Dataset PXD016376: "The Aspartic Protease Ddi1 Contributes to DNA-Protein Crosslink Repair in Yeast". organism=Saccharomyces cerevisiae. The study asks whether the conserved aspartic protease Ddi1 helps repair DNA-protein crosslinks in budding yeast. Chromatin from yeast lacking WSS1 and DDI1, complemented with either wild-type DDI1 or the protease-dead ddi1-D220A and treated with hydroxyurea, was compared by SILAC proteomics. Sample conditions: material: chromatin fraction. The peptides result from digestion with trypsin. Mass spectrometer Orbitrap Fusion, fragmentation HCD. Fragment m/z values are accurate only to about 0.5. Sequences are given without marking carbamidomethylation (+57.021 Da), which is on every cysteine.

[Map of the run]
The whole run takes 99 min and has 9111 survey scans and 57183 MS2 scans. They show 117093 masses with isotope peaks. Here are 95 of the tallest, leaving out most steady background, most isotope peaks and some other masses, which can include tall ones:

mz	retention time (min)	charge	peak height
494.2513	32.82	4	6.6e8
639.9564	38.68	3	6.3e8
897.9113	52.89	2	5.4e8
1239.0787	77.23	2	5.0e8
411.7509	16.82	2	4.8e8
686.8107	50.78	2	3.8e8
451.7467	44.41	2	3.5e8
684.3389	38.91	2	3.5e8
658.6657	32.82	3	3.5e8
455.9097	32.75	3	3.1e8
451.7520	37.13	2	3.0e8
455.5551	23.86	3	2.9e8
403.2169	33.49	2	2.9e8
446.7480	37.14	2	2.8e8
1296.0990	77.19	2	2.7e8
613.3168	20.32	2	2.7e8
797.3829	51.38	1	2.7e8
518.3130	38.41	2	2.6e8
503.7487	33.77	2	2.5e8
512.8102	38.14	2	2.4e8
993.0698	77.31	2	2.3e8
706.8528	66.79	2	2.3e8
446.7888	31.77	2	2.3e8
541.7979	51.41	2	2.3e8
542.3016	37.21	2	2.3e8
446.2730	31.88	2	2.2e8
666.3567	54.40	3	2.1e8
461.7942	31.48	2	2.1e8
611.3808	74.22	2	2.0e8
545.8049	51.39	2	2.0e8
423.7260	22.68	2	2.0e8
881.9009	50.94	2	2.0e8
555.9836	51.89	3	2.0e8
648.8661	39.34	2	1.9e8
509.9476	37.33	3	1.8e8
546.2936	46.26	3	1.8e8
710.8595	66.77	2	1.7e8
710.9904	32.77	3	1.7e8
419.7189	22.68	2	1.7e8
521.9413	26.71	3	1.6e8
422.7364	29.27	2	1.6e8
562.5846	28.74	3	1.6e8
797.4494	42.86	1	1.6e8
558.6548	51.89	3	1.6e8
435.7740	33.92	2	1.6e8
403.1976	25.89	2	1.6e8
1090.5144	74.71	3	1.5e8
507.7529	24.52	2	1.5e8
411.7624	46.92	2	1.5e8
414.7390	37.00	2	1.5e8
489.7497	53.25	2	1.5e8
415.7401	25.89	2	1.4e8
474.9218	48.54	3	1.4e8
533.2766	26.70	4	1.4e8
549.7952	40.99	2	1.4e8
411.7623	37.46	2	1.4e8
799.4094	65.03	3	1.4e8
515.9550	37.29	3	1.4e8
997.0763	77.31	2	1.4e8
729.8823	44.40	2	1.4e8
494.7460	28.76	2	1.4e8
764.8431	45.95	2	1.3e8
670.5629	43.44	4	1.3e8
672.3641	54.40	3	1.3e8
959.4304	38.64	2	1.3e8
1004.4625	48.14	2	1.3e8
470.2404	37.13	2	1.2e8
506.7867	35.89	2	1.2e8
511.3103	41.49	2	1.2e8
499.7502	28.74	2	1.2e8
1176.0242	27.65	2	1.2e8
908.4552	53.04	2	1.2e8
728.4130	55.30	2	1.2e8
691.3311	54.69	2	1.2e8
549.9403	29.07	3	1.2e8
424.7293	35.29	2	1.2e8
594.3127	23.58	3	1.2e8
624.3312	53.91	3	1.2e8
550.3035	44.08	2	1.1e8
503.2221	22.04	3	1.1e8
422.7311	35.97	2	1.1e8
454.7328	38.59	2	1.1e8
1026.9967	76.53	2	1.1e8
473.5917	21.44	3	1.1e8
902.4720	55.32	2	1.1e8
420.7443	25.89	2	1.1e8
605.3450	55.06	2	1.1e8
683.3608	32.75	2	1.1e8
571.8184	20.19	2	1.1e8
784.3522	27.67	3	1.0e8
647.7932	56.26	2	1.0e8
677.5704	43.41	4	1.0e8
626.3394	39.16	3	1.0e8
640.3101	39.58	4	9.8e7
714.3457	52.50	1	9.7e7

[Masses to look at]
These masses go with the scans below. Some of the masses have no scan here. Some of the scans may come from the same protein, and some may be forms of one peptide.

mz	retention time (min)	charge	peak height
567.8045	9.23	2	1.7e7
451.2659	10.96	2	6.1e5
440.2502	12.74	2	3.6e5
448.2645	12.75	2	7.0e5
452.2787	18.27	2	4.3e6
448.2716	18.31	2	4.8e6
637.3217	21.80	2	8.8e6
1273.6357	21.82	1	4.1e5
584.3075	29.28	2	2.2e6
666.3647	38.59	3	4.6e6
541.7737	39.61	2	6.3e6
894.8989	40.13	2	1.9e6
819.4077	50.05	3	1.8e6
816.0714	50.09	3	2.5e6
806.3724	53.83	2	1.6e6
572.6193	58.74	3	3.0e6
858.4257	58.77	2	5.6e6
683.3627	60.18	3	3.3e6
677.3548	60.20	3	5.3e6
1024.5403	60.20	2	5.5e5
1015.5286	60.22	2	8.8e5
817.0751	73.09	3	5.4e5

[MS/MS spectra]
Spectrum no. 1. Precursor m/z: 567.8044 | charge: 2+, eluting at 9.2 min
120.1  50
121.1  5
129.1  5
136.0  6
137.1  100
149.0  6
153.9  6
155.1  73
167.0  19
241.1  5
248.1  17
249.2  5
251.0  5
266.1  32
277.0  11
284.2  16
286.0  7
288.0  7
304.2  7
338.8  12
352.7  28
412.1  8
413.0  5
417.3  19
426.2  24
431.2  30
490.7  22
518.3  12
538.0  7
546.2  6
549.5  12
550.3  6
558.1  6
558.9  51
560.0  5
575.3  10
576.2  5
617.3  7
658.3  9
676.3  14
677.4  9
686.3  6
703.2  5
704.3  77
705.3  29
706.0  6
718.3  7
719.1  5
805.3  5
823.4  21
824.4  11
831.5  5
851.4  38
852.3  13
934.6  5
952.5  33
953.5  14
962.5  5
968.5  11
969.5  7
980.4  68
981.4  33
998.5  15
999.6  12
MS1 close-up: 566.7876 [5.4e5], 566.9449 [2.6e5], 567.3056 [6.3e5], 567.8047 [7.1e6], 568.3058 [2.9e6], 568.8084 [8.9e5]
Possible sequences:
* R[Label:13C(6)15N(4)]HLTGEFEK[Label:13C(6)15N(2)] (prob. 0.99)
Source protein: GTP-binding nuclear protein GSP1/CNR1 (GSP1, P32835) (or a close relative)
Peak assignments: 155.1 y1, 284.2 y2, 431.2 y3, 617.3 y5, 718.3 y6, 831.5 y7, 968.5 y8, 304.2 b2, 518.3 b4, 575.3 b5, 704.3 b6, 352.7 b6 2+, 851.4 b7, 426.2 b7 2+, 980.4 b8, 490.7 b8 2+, 137.1 y1-H2O, 266.1 y2-H2O, 686.3 b6-H2O, 962.5 b8-H2O, 676.3 a6, 823.4 a7, 417.3 b3 or b7-H2O 2+, 558.9 parent-H2O 2+, 120.1 F immonium, 576.2 b5 iso1, 705.3 b6 iso1, 852.3 b7 iso1, 969.5 y8 iso1, 981.4 b8 iso1

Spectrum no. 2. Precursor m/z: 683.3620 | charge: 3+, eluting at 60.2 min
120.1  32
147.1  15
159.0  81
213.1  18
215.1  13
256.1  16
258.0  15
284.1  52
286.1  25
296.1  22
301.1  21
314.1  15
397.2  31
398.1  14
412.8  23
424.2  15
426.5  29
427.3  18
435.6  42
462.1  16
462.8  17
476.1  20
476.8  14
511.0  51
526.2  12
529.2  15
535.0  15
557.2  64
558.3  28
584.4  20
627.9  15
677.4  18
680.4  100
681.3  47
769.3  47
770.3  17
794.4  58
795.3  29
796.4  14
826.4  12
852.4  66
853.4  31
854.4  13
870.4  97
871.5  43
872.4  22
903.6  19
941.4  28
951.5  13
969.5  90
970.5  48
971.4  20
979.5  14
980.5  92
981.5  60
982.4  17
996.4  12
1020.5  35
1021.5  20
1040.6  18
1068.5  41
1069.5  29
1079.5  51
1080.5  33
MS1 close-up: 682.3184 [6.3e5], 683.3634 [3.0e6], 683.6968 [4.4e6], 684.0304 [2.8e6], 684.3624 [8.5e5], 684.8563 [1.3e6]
Possible sequences:
* R[Label:13C(6)15N(4)]YNLPDTVVWNPWIEK[Label:13C(6)15N(2)] (prob. 0.99)
Source protein: Glucose-6-phosphate 1-epimerase (YMR099C, Q03161)
Peak assignments: 284.1 y2, 397.2 y3, 680.4 y5, 794.4 y6, 980.5 y7, 1079.5 y8, 941.4 y15 2+, 557.2 b4, 769.3 b6, 870.4 b7, 435.6 b7 2+, 969.5 b8, 1068.5 b9, 535.0 b9 2+, 627.9 b10 2+, 826.4 b13 2+, 852.4 b7-H2O, 677.4 parent-H2O 3+, 159.0 W immonium, 558.3 b4 iso1, 681.3 y5 iso1, 770.3 b6 iso1, 795.3 y6 iso1, 853.4 b7-H2O iso1, 871.5 b7 iso1, 970.5 b8 iso1, 981.5 y7 iso1, 1069.5 b9 iso1, 1080.5 y8 iso1

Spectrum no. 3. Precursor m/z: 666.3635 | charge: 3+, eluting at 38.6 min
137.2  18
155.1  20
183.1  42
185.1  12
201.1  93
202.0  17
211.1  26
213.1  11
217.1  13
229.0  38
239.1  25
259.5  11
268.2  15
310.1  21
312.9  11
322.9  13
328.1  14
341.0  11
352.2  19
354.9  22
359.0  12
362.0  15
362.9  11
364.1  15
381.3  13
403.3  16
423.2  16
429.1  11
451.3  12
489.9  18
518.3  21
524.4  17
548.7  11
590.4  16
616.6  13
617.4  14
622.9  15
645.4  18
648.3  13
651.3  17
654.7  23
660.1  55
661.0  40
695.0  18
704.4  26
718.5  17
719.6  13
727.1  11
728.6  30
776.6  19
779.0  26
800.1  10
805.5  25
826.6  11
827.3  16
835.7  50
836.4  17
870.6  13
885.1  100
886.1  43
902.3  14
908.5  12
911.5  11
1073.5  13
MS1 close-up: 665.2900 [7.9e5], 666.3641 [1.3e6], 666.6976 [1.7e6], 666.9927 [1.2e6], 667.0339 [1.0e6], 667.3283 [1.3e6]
Possible sequences:
* EVVLTHPADETTSVHILK[Label:13C(6)15N(2)] (prob. 0.99)
Source protein: Glucose-6-phosphate 1-epimerase (YMR099C, Q03161)
Peak assignments: 155.1 y1, 268.2 y2, 381.3 y3, 518.3 y4, 617.4 y5, 704.4 y6, 805.5 y7, 403.3 y7 2+, 660.1 y12 2+, 728.6 y13 2+, 779.0 y14 2+, 835.7 y15 2+, 885.1 y16 2+, 229.0 b2, 328.1 b3, 211.1 b2-H2O, 310.1 b3-H2O, 1073.5 b10-H2O, 201.1 a2

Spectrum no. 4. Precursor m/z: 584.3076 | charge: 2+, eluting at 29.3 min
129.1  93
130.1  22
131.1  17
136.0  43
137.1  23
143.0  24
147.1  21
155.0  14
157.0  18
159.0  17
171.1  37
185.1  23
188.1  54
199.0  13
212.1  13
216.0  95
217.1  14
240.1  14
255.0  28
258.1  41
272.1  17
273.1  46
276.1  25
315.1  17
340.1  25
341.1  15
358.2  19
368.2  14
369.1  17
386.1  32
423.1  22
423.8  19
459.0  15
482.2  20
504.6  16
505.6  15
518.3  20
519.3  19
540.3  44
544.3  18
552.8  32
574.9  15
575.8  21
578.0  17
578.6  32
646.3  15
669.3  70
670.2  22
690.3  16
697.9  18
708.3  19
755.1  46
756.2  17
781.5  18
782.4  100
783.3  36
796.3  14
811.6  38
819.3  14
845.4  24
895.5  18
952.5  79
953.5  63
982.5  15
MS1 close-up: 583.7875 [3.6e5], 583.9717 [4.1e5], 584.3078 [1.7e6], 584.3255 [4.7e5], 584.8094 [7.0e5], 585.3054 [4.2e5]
Possible sequences:
* NTGLLEAENAK[Label:13C(6)15N(2)] (prob. 0.99)
Source protein: Altered inheritance of mitochondria protein 9, mitochondrial (AIM9, P40053)
Peak assignments: 155.0 y1, 340.1 y3, 540.3 y5, 669.3 y6, 782.4 y7, 895.5 y8, 952.5 y9, 216.0 b2, 273.1 b3, 386.1 b4, 199.0 b2-NH3, 255.0 b3-H2O, 368.2 b4-H2O, 369.1 b4-NH3, 482.2 b5-NH3, 188.1 a2, 358.2 a4, 670.2 y6 iso1, 783.3 y7 iso1

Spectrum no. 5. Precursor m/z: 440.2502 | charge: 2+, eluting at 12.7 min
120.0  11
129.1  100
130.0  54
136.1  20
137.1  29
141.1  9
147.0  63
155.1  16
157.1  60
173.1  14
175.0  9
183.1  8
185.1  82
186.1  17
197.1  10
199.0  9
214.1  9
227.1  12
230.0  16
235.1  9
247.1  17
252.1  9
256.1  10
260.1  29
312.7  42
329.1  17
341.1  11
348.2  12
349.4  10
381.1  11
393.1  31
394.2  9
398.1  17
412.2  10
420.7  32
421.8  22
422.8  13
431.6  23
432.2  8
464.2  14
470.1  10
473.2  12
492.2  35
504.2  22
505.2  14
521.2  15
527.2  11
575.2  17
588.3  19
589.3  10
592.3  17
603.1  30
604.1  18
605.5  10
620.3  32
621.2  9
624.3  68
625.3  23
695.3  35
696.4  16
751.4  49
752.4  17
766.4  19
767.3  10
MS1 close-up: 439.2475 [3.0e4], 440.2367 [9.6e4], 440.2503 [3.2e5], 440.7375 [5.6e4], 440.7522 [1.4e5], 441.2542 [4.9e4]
Possible sequences:
* KYDNVIK (prob. 0.99)
Source protein: Altered inheritance of mitochondria protein 9, mitochondrial (AIM9, P40053)
Peak assignments: 147.0 y1, 260.1 y2, 473.2 y4, 588.3 y5, 751.4 y6, 521.2 b4, 620.3 b5, 129.1 y1-H2O, 504.2 b4-NH3, 432.2 parent-NH3 2+, 136.1 Y immonium, 589.3 y5 iso1, 621.2 b5 iso1, 752.4 y6 iso1

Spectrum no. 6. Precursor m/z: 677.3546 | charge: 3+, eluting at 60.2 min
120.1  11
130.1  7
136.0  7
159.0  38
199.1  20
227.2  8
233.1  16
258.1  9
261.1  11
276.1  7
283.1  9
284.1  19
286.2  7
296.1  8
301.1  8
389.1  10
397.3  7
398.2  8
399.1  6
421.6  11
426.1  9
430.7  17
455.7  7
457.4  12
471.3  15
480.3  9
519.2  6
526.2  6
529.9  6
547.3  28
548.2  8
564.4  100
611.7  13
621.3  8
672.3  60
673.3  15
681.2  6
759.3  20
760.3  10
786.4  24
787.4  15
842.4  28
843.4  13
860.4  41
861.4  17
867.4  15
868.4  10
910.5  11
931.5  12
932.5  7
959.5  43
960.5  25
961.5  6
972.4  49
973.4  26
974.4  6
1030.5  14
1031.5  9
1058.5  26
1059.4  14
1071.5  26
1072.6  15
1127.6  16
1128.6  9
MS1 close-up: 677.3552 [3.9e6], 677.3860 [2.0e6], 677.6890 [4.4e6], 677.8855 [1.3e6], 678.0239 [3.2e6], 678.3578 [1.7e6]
Possible sequences:
* RYNLPDTVVWNPWIEK (prob. 0.99)
Source protein: Glucose-6-phosphate 1-epimerase (YMR099C, Q03161)
Peak assignments: 276.1 y2, 389.1 y3, 672.3 y5, 786.4 y6, 972.4 y7, 1071.5 y8, 547.3 b4, 759.3 b6, 860.4 b7, 430.7 b7 2+, 959.5 b8, 480.3 b8 2+, 1058.5 b9, 529.9 b9 2+, 130.1 y1-NH3, 258.1 y2-H2O, 842.4 b7-H2O, 471.3 b8-H2O 2+, 519.2 a4, 136.0 Y immonium, 159.0 W immonium, 548.2 b4 iso1, 673.3 y5 iso1, 760.3 b6 iso1, 787.4 y6 iso1, 861.4 b7 iso1, 960.5 b8 iso1, 973.4 y7 iso1, 1059.4 b9 iso1, 1072.6 y8 iso1

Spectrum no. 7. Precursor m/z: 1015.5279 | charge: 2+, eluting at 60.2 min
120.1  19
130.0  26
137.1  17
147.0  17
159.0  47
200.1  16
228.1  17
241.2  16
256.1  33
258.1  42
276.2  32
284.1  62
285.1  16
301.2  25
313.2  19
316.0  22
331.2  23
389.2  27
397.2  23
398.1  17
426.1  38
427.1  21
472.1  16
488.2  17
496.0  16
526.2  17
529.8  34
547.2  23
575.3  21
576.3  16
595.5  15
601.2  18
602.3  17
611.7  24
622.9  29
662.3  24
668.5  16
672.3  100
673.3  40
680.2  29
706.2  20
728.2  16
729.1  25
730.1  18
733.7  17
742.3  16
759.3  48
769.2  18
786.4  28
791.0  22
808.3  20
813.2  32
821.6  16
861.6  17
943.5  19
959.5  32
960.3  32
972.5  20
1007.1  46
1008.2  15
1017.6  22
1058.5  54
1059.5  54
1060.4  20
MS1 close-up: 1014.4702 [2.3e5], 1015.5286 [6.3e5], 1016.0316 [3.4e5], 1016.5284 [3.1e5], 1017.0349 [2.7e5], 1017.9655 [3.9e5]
The same neutral mass as scan 6, at another charge and at about the same time. Recurring here: that scan's b8, b9, b9 2+, y2, y3, y5, y6 and y7.
Possible sequences:
* RYNLPDTVVWNPWIEK (prob. 0.99)
Source protein: Glucose-6-phosphate 1-epimerase (YMR099C, Q03161)
Peak assignments: 147.0 y1, 276.2 y2, 389.2 y3, 575.3 y4, 672.3 y5, 786.4 y6, 972.5 y7, 547.2 b4, 759.3 b6, 959.5 b8, 1058.5 b9, 529.8 b9 2+, 622.9 b10 2+, 130.0 y1-NH3, 258.1 y2-H2O, 742.3 b6-NH3, 159.0 W immonium, 673.3 y5 iso1

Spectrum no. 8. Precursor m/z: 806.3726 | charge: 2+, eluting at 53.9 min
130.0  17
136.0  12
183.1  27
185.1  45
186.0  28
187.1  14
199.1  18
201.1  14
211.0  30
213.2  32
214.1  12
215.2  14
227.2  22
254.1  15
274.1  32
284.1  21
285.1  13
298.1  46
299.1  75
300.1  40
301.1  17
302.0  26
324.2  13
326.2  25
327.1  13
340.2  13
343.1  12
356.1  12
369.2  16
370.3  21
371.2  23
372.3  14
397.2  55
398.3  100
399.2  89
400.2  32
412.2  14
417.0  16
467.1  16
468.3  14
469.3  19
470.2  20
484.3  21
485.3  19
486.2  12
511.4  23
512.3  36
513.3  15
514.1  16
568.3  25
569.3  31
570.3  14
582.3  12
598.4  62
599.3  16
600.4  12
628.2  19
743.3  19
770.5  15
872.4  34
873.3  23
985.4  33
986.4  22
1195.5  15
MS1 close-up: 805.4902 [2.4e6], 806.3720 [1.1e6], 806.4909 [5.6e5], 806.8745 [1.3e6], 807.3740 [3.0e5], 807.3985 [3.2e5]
Possible sequences:
* DWDPLIEDGSSNQK[Label:13C(6)15N(2)] (prob. 0.99)
Source protein: Altered inheritance of mitochondria protein 9, mitochondrial (AIM9, P40053)
Peak assignments: 397.2 y3, 484.3 y4, 628.2 y6, 743.3 y7, 872.4 y8, 985.4 y9, 1195.5 y11, 598.4 y11 2+, 302.0 b2, 417.0 b3, 514.1 b4, 467.1 y4-NH3, 284.1 b2-H2O, 274.1 a2, 873.3 y8 iso1, 986.4 y9 iso1

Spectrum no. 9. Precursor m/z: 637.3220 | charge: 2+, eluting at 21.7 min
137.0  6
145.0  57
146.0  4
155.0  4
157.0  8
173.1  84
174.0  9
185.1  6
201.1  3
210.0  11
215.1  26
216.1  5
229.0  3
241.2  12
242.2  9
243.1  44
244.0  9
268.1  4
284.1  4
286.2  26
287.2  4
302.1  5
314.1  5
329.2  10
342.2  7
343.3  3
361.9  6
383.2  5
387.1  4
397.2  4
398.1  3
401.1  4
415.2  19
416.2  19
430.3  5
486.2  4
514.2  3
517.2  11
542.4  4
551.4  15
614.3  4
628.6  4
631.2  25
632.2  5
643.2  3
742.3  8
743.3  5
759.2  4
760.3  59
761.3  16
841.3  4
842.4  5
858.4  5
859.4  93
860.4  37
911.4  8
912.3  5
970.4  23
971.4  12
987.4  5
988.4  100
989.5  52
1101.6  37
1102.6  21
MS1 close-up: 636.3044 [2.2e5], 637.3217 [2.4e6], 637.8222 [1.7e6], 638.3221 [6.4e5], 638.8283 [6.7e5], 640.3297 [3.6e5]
Possible sequences:
* TAIEVENTSSSK[Label:13C(6)15N(2)] (prob. 0.99)
Source protein: Glucose-6-phosphate 1-epimerase (YMR099C, Q03161)
Peak assignments: 329.2 y3, 416.2 y4, 517.2 y5, 631.2 y6, 760.3 y7, 859.4 y8, 430.3 y8 2+, 988.4 y9, 1101.6 y10, 551.4 y10 2+, 173.1 b2, 286.2 b3, 415.2 b4, 514.2 b5, 643.2 b6, 858.4 b8, 137.0 y1-H2O, 614.3 y6-NH3, 742.3 y7-H2O, 842.4 y8-NH3, 970.4 y9-H2O, 268.1 b3-H2O, 397.2 b4-H2O, 145.0 a2, 632.2 y6 iso1, 761.3 y7 iso1, 860.4 y8 iso1, 989.5 y9 iso1, 1102.6 y10 iso1

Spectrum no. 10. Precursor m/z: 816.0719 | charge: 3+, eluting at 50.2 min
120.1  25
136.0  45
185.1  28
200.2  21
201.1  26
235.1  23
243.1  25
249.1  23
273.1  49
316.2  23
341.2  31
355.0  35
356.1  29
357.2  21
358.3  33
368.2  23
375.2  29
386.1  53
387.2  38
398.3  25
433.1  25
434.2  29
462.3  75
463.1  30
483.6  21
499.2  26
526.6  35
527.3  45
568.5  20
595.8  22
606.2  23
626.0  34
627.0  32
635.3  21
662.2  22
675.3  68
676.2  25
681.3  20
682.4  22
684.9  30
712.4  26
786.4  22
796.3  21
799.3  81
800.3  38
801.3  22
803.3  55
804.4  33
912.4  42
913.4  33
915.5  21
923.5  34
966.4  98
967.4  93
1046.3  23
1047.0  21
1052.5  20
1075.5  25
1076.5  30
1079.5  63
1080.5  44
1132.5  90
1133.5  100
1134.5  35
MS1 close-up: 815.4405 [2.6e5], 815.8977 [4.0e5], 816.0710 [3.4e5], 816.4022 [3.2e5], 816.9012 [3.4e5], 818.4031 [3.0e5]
Possible sequences:
* HPVVTFNQETDVIYQNVSAER (prob. 0.99)
Source protein: Glucose-6-phosphate 1-epimerase (YMR099C, Q03161)
Peak assignments: 375.2 y3, 462.3 y4, 675.3 y6, 803.3 y7, 966.4 y8, 1079.5 y9, 235.1 b2, 433.1 b4, 681.3 b6, 341.2 b6 2+, 398.3 b7 2+, 923.5 b8, 1052.5 b9, 786.4 y7-NH3, 316.2 b3-H2O, 120.1 F immonium, 136.0 Y immonium, 463.1 y4 iso1, 676.2 y6 iso1, 804.4 y7 iso1, 1080.5 y9 iso1

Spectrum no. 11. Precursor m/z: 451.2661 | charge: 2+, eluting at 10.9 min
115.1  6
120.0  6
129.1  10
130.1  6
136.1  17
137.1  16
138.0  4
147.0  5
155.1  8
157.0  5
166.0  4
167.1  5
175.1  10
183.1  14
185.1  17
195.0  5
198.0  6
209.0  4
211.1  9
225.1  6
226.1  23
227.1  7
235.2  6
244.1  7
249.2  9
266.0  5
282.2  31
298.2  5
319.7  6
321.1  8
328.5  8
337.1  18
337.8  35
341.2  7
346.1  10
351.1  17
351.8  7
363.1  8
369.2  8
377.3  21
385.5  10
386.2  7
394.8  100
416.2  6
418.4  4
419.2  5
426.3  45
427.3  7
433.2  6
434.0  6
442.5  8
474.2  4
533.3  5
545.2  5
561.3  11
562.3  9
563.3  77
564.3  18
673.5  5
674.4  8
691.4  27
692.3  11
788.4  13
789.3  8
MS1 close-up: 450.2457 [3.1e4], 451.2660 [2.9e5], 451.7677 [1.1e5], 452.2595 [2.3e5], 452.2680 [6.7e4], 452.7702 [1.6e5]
Possible sequences:
* LPQHGLAR[Label:13C(6)15N(4)] (prob. 0.99)
Source protein: Glucose-6-phosphate 1-epimerase (YMR099C, Q03161)
Peak assignments: 185.1 y1, 369.2 y3, 426.3 y4, 563.3 y5, 282.2 y5 2+, 691.4 y6, 346.1 y6 2+, 788.4 y7, 394.8 y7 2+, 211.1 b2, 533.3 b5, 167.1 y1-H2O, 351.1 y3-H2O, 545.2 y5-H2O, 674.4 y6-NH3, 321.1 b3-H2O, 183.1 a2, 442.5 parent-H2O 2+, 427.3 y4 iso1, 564.3 y5 iso1, 692.3 y6 iso1, 789.3 y7 iso1

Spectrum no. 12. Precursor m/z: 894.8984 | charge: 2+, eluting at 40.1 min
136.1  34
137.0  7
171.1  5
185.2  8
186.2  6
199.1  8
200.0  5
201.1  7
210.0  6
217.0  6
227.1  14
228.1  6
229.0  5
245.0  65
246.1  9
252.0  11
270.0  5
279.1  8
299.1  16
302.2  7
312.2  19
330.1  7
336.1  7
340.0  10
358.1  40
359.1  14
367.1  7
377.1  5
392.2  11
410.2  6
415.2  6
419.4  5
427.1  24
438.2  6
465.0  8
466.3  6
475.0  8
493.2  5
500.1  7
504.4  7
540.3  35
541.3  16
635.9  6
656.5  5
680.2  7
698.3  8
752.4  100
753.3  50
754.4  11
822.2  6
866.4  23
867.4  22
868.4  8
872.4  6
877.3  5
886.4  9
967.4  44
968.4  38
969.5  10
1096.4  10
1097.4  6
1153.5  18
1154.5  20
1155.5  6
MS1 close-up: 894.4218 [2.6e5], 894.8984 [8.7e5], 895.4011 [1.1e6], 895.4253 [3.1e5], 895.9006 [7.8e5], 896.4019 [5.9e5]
Possible sequences:
* EDIYDGETNPDLQNR[Label:13C(6)15N(4)] (prob. 0.99)
Source protein: Altered inheritance of mitochondria protein 9, mitochondrial (AIM9, P40053)
Peak assignments: 185.2 y1, 299.1 y2, 427.1 y3, 540.3 y4, 752.4 y6, 866.4 y7, 967.4 y8, 1096.4 y9, 1153.5 y10, 245.0 b2, 358.1 b3, 822.2 b7, 410.2 y3-NH3, 227.1 b2-H2O, 340.0 b3-H2O, 217.0 a2, 330.1 a3, 493.2 a4, 136.1 Y immonium, 359.1 b3 iso1, 541.3 y4 iso1, 753.3 y6 iso1, 1097.4 y9 iso1

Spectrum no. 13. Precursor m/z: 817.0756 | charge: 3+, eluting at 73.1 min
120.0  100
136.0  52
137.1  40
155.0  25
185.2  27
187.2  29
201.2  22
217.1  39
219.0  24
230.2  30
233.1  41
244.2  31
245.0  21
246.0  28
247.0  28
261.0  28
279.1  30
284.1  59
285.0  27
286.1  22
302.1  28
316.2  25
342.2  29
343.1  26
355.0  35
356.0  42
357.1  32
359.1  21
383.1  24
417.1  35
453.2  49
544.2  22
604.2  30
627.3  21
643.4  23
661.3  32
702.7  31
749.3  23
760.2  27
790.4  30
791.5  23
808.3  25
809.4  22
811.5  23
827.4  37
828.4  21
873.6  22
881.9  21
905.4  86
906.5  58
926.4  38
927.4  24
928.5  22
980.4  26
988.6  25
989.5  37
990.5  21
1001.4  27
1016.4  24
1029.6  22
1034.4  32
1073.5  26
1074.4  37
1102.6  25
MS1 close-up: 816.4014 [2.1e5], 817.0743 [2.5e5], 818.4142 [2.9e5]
Possible sequences:
* K[Label:13C(6)15N(2)]FPYPWVFLNDEPFTEEFK[Label:13C(6)15N(2)] (prob. 0.99)
Source protein: Glycolipid 2-alpha-mannosyltransferase (KRE2, P27809)
Peak assignments: 155.0 y1, 302.1 y2, 661.3 y5, 808.3 y6, 905.4 y7, 453.2 y7 2+, 1034.4 y8, 284.1 b2, 544.2 b4, 827.4 b6, 926.4 b7, 1073.5 b8, 1074.4 b17 2+, 790.4 y6-H2O, 120.0 F immonium, 136.0 Y immonium, 828.4 b6 iso1, 906.5 y7 iso1, 927.4 b7 iso1

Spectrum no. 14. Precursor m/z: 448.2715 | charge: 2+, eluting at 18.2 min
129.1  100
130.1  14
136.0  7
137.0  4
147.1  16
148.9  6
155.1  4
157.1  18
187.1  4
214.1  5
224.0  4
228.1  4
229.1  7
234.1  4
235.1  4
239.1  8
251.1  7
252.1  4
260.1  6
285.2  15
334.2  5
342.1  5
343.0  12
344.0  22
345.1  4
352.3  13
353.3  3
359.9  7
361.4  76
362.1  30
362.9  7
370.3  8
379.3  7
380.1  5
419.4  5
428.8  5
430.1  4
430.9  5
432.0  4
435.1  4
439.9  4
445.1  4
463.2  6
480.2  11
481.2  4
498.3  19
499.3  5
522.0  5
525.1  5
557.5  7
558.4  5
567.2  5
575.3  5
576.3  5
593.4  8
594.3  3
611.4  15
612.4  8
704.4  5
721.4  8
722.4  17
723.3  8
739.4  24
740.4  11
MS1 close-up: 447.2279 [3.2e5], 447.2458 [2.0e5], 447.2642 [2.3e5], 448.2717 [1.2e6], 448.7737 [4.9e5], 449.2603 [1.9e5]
Possible sequences:
* GVQIHTLK (prob. 0.99)
Source protein: Glucose-6-phosphate 1-epimerase (YMR099C, Q03161)
Peak assignments: 147.1 y1, 260.1 y2, 361.4 y3, 498.3 y4, 611.4 y5, 739.4 y6, 157.1 b2, 285.2 b3, 480.2 y4-H2O, 593.4 y5-H2O, 722.4 y6-NH3, 129.1 a2, 370.3 y6 2+ or a4, 721.4 y6-H2O or a7, 499.3 y4 iso1, 723.3 y6-NH3 iso1, 740.4 y6 iso1

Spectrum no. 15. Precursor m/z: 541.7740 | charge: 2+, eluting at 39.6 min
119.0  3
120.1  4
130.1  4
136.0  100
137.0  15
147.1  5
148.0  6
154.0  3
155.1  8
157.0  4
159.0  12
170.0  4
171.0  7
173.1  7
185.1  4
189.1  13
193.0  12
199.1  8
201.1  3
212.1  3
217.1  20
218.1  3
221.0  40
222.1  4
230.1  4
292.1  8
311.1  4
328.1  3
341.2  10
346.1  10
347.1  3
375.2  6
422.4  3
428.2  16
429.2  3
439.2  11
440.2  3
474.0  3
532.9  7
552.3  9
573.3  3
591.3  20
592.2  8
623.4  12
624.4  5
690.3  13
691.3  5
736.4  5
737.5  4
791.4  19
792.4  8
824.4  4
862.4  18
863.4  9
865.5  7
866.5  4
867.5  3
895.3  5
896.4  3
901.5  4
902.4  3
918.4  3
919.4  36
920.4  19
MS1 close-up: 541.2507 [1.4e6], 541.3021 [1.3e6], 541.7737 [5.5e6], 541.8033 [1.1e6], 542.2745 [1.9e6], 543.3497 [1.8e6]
Possible sequences:
* YGATVYSWK[Label:13C(6)15N(2)] (prob. 0.99)
Source protein: Glucose-6-phosphate 1-epimerase (YMR099C, Q03161)
Peak assignments: 155.1 y1, 341.2 y2, 428.2 y3, 591.3 y4, 690.3 y5, 791.4 y6, 862.4 y7, 919.4 y8, 221.0 b2, 292.1 b3, 573.3 y4-H2O, 901.5 y8-H2O, 375.2 b4-H2O, 193.0 a2, 159.0 W immonium, 429.2 y3 iso1, 592.2 y4 iso1, 691.3 y5 iso1, 792.4 y6 iso1, 863.4 y7 iso1, 920.4 y8 iso1

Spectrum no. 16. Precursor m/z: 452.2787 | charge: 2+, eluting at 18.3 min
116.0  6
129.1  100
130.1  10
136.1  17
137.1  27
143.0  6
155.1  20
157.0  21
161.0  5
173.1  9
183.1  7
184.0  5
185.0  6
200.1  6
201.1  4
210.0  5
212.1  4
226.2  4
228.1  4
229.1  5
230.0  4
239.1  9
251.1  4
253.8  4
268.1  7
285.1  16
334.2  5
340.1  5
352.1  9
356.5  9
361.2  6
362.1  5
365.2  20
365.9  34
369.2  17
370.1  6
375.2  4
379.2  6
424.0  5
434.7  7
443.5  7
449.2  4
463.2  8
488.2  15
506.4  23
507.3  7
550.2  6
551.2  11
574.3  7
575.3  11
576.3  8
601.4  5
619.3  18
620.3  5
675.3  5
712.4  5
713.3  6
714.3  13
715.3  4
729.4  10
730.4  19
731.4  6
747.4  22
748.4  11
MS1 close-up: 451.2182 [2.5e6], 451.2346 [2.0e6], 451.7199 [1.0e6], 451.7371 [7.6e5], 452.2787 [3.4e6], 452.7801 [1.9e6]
Relative to scan 14, the neutral mass is about 8.01 Da heavier. Recurring here: that scan's b2 and b3. Shifted by that mass: scan 14's y1 to 155.1, y3 to 369.2, y4 to 506.4, y5 to 619.3, y6 to 747.4.
Possible sequences:
* GVQIHTLK[Label:13C(6)15N(2)] (prob. 0.99)
Source protein: Glucose-6-phosphate 1-epimerase (YMR099C, Q03161)
Peak assignments: 155.1 y1, 369.2 y3, 506.4 y4, 619.3 y5, 747.4 y6, 157.0 b2, 285.1 b3, 137.1 y1-H2O, 251.1 y2-NH3, 352.1 y3-NH3, 488.2 y4-H2O, 601.4 y5-H2O, 729.4 y6-H2O, 730.4 y6-NH3, 129.1 a2, 370.1 y3 iso1, 620.3 y5 iso1, 748.4 y6 iso1

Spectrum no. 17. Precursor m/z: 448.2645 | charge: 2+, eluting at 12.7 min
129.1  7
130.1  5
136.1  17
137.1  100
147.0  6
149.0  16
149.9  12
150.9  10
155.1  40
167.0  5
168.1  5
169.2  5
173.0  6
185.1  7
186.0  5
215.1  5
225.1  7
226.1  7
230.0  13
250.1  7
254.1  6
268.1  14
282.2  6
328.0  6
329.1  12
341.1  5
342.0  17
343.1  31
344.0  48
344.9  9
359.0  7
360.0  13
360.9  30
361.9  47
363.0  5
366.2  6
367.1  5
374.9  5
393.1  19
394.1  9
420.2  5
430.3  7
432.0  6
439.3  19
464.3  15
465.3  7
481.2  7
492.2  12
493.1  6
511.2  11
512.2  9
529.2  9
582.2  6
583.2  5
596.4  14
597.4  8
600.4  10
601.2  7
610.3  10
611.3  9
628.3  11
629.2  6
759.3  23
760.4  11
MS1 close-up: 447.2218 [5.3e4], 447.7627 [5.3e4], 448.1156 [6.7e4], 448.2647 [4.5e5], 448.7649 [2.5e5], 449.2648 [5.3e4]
Possible sequences:
* K[Label:13C(6)15N(2)]YDNVIK[Label:13C(6)15N(2)] (prob. 0.99)
Source protein: Altered inheritance of mitochondria protein 9, mitochondrial (AIM9, P40053)
Peak assignments: 155.1 y1, 268.1 y2, 481.2 y4, 596.4 y5, 759.3 y6, 529.2 b4, 628.3 b5, 137.1 y1-H2O, 250.1 y2-H2O, 464.3 y4-NH3, 282.2 b2-H2O, 511.2 b4-H2O, 610.3 b5-H2O, 439.3 parent-H2O 2+, 136.1 Y immonium, 760.4 y6 iso1

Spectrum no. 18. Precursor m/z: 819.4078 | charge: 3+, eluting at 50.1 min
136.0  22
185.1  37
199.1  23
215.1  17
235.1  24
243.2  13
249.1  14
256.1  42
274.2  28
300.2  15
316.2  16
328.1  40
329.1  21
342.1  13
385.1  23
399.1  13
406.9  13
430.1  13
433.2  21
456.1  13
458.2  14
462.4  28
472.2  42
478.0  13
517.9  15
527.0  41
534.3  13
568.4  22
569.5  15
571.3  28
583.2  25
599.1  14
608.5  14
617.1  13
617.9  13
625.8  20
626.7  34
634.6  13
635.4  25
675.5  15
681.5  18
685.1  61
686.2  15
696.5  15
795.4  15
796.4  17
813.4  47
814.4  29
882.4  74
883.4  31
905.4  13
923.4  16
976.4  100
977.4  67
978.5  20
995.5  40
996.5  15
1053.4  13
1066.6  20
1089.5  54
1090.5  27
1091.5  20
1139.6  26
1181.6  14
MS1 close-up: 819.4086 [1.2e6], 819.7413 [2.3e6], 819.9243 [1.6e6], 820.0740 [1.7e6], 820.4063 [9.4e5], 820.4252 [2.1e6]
Relative to scan 10, this peptide measures about 10.01 Da heavier. The peaks in common include that scan's b2, b4, b6 and b8. Shifted by that mass: scan 10's y3 to 385.1, y4 to 472.2, y6 to 685.1, y7 to 813.4, y8 to 976.4.
Possible sequences:
* HPVVTFNQETDVIYQNVSAER[Label:13C(6)15N(4)] (prob. 0.99)
Source protein: Glucose-6-phosphate 1-epimerase (YMR099C, Q03161)
Peak assignments: 185.1 y1, 385.1 y3, 472.2 y4, 571.3 y5, 685.1 y6, 813.4 y7, 976.4 y8, 1089.5 y9, 235.1 b2, 433.2 b4, 534.3 b5, 681.5 b6, 795.4 b7, 923.4 b8, 462.4 b8 2+, 527.0 b9 2+, 796.4 y7-NH3, 316.2 b3-H2O, 905.4 b8-H2O, 568.4 b10-H2O 2+, 625.8 b11-H2O 2+, 675.5 b12-H2O 2+, 136.0 Y immonium, 686.2 y6 iso1, 814.4 y7 iso1, 977.4 y8 iso1, 1090.5 y9 iso1

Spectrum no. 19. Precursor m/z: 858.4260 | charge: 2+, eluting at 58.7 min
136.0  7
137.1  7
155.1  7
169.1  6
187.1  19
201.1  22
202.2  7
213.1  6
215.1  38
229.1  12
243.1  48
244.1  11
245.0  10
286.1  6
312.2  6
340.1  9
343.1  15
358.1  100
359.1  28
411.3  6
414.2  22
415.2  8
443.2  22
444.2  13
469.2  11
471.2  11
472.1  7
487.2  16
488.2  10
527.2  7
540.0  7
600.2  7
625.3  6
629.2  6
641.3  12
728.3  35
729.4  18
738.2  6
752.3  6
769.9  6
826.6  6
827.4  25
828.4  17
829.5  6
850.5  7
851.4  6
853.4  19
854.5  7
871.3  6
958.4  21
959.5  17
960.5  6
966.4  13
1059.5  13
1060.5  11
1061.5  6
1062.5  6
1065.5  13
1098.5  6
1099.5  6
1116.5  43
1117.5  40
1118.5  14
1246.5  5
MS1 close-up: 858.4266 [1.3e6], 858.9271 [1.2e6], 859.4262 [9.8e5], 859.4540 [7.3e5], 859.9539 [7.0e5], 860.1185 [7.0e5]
Possible sequences:
* IEDIEGTMVSNLAGMK[Label:13C(6)15N(2)] (prob. 0.98)
Source protein: Glucose-6-phosphate 1-epimerase (YMR099C, Q03161)
Peak assignments: 155.1 y1, 286.1 y2, 343.1 y3, 414.2 y4, 527.2 y5, 641.3 y6, 728.3 y7, 827.4 y8, 958.4 y9, 1059.5 y10, 1116.5 y11, 243.1 b2, 358.1 b3, 471.2 b4, 600.2 b5, 137.1 y1-H2O, 1098.5 y11-H2O, 340.1 b3-H2O, 871.3 b8-H2O, 215.1 a2, 443.2 a4, 629.2 a6, 359.1 b3 iso1, 415.2 y4 iso1, 729.4 y7 iso1, 828.4 y8 iso1, 1060.5 y10 iso1

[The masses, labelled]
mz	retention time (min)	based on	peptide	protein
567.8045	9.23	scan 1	R[Label:13C(6)15N(4)]HLTGEFEK[Label:13C(6)15N(2)]	GSP1 (or a close relative)
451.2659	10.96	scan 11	LPQHGLAR[Label:13C(6)15N(4)]	YMR099C
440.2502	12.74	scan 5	KYDNVIK	AIM9
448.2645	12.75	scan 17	K[Label:13C(6)15N(2)]YDNVIK[Label:13C(6)15N(2)]	AIM9
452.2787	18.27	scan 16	GVQIHTLK[Label:13C(6)15N(2)]	YMR099C
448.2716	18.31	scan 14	GVQIHTLK	YMR099C
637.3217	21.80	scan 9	TAIEVENTSSSK[Label:13C(6)15N(2)]	YMR099C
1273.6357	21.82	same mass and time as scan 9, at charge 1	TAIEVENTSSSK[Label:13C(6)15N(2)]	YMR099C
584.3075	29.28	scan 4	NTGLLEAENAK[Label:13C(6)15N(2)]	AIM9
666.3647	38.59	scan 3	EVVLTHPADETTSVHILK[Label:13C(6)15N(2)]	YMR099C
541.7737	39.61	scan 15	YGATVYSWK[Label:13C(6)15N(2)]	YMR099C
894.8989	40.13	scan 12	EDIYDGETNPDLQNR[Label:13C(6)15N(4)]	AIM9
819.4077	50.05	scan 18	HPVVTFNQETDVIYQNVSAER[Label:13C(6)15N(4)]	YMR099C
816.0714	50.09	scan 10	HPVVTFNQETDVIYQNVSAER	YMR099C
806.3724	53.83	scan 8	DWDPLIEDGSSNQK[Label:13C(6)15N(2)]	AIM9
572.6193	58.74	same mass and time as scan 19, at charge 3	IEDIEGTMVSNLAGMK[Label:13C(6)15N(2)]	YMR099C
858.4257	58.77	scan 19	IEDIEGTMVSNLAGMK[Label:13C(6)15N(2)]	YMR099C
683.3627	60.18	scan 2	R[Label:13C(6)15N(4)]YNLPDTVVWNPWIEK[Label:13C(6)15N(2)]	YMR099C
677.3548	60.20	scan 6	RYNLPDTVVWNPWIEK	YMR099C
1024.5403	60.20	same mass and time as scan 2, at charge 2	R[Label:13C(6)15N(4)]YNLPDTVVWNPWIEK[Label:13C(6)15N(2)]	YMR099C
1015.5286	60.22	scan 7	RYNLPDTVVWNPWIEK	YMR099C
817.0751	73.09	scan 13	K[Label:13C(6)15N(2)]FPYPWVFLNDEPFTEEFK[Label:13C(6)15N(2)]	KRE2

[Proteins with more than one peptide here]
- Scans 2, 3, 6, 7, 9, 10, 11, 14, 15, 16, 18 and 19: 8 peptides of Glucose-6-phosphate 1-epimerase (YMR099C, Q03161). These scans cover residues 9-35, 79-86, 139-150, 164-179, 193-213 and 221-244 of its 297 residues.
- Scans 4, 5, 8, 12 and 17: 4 peptides of Altered inheritance of mitochondria protein 9, mitochondrial (AIM9, P40053). These scans cover residues 234-254, 291-305 and 347-357 of its 627 residues.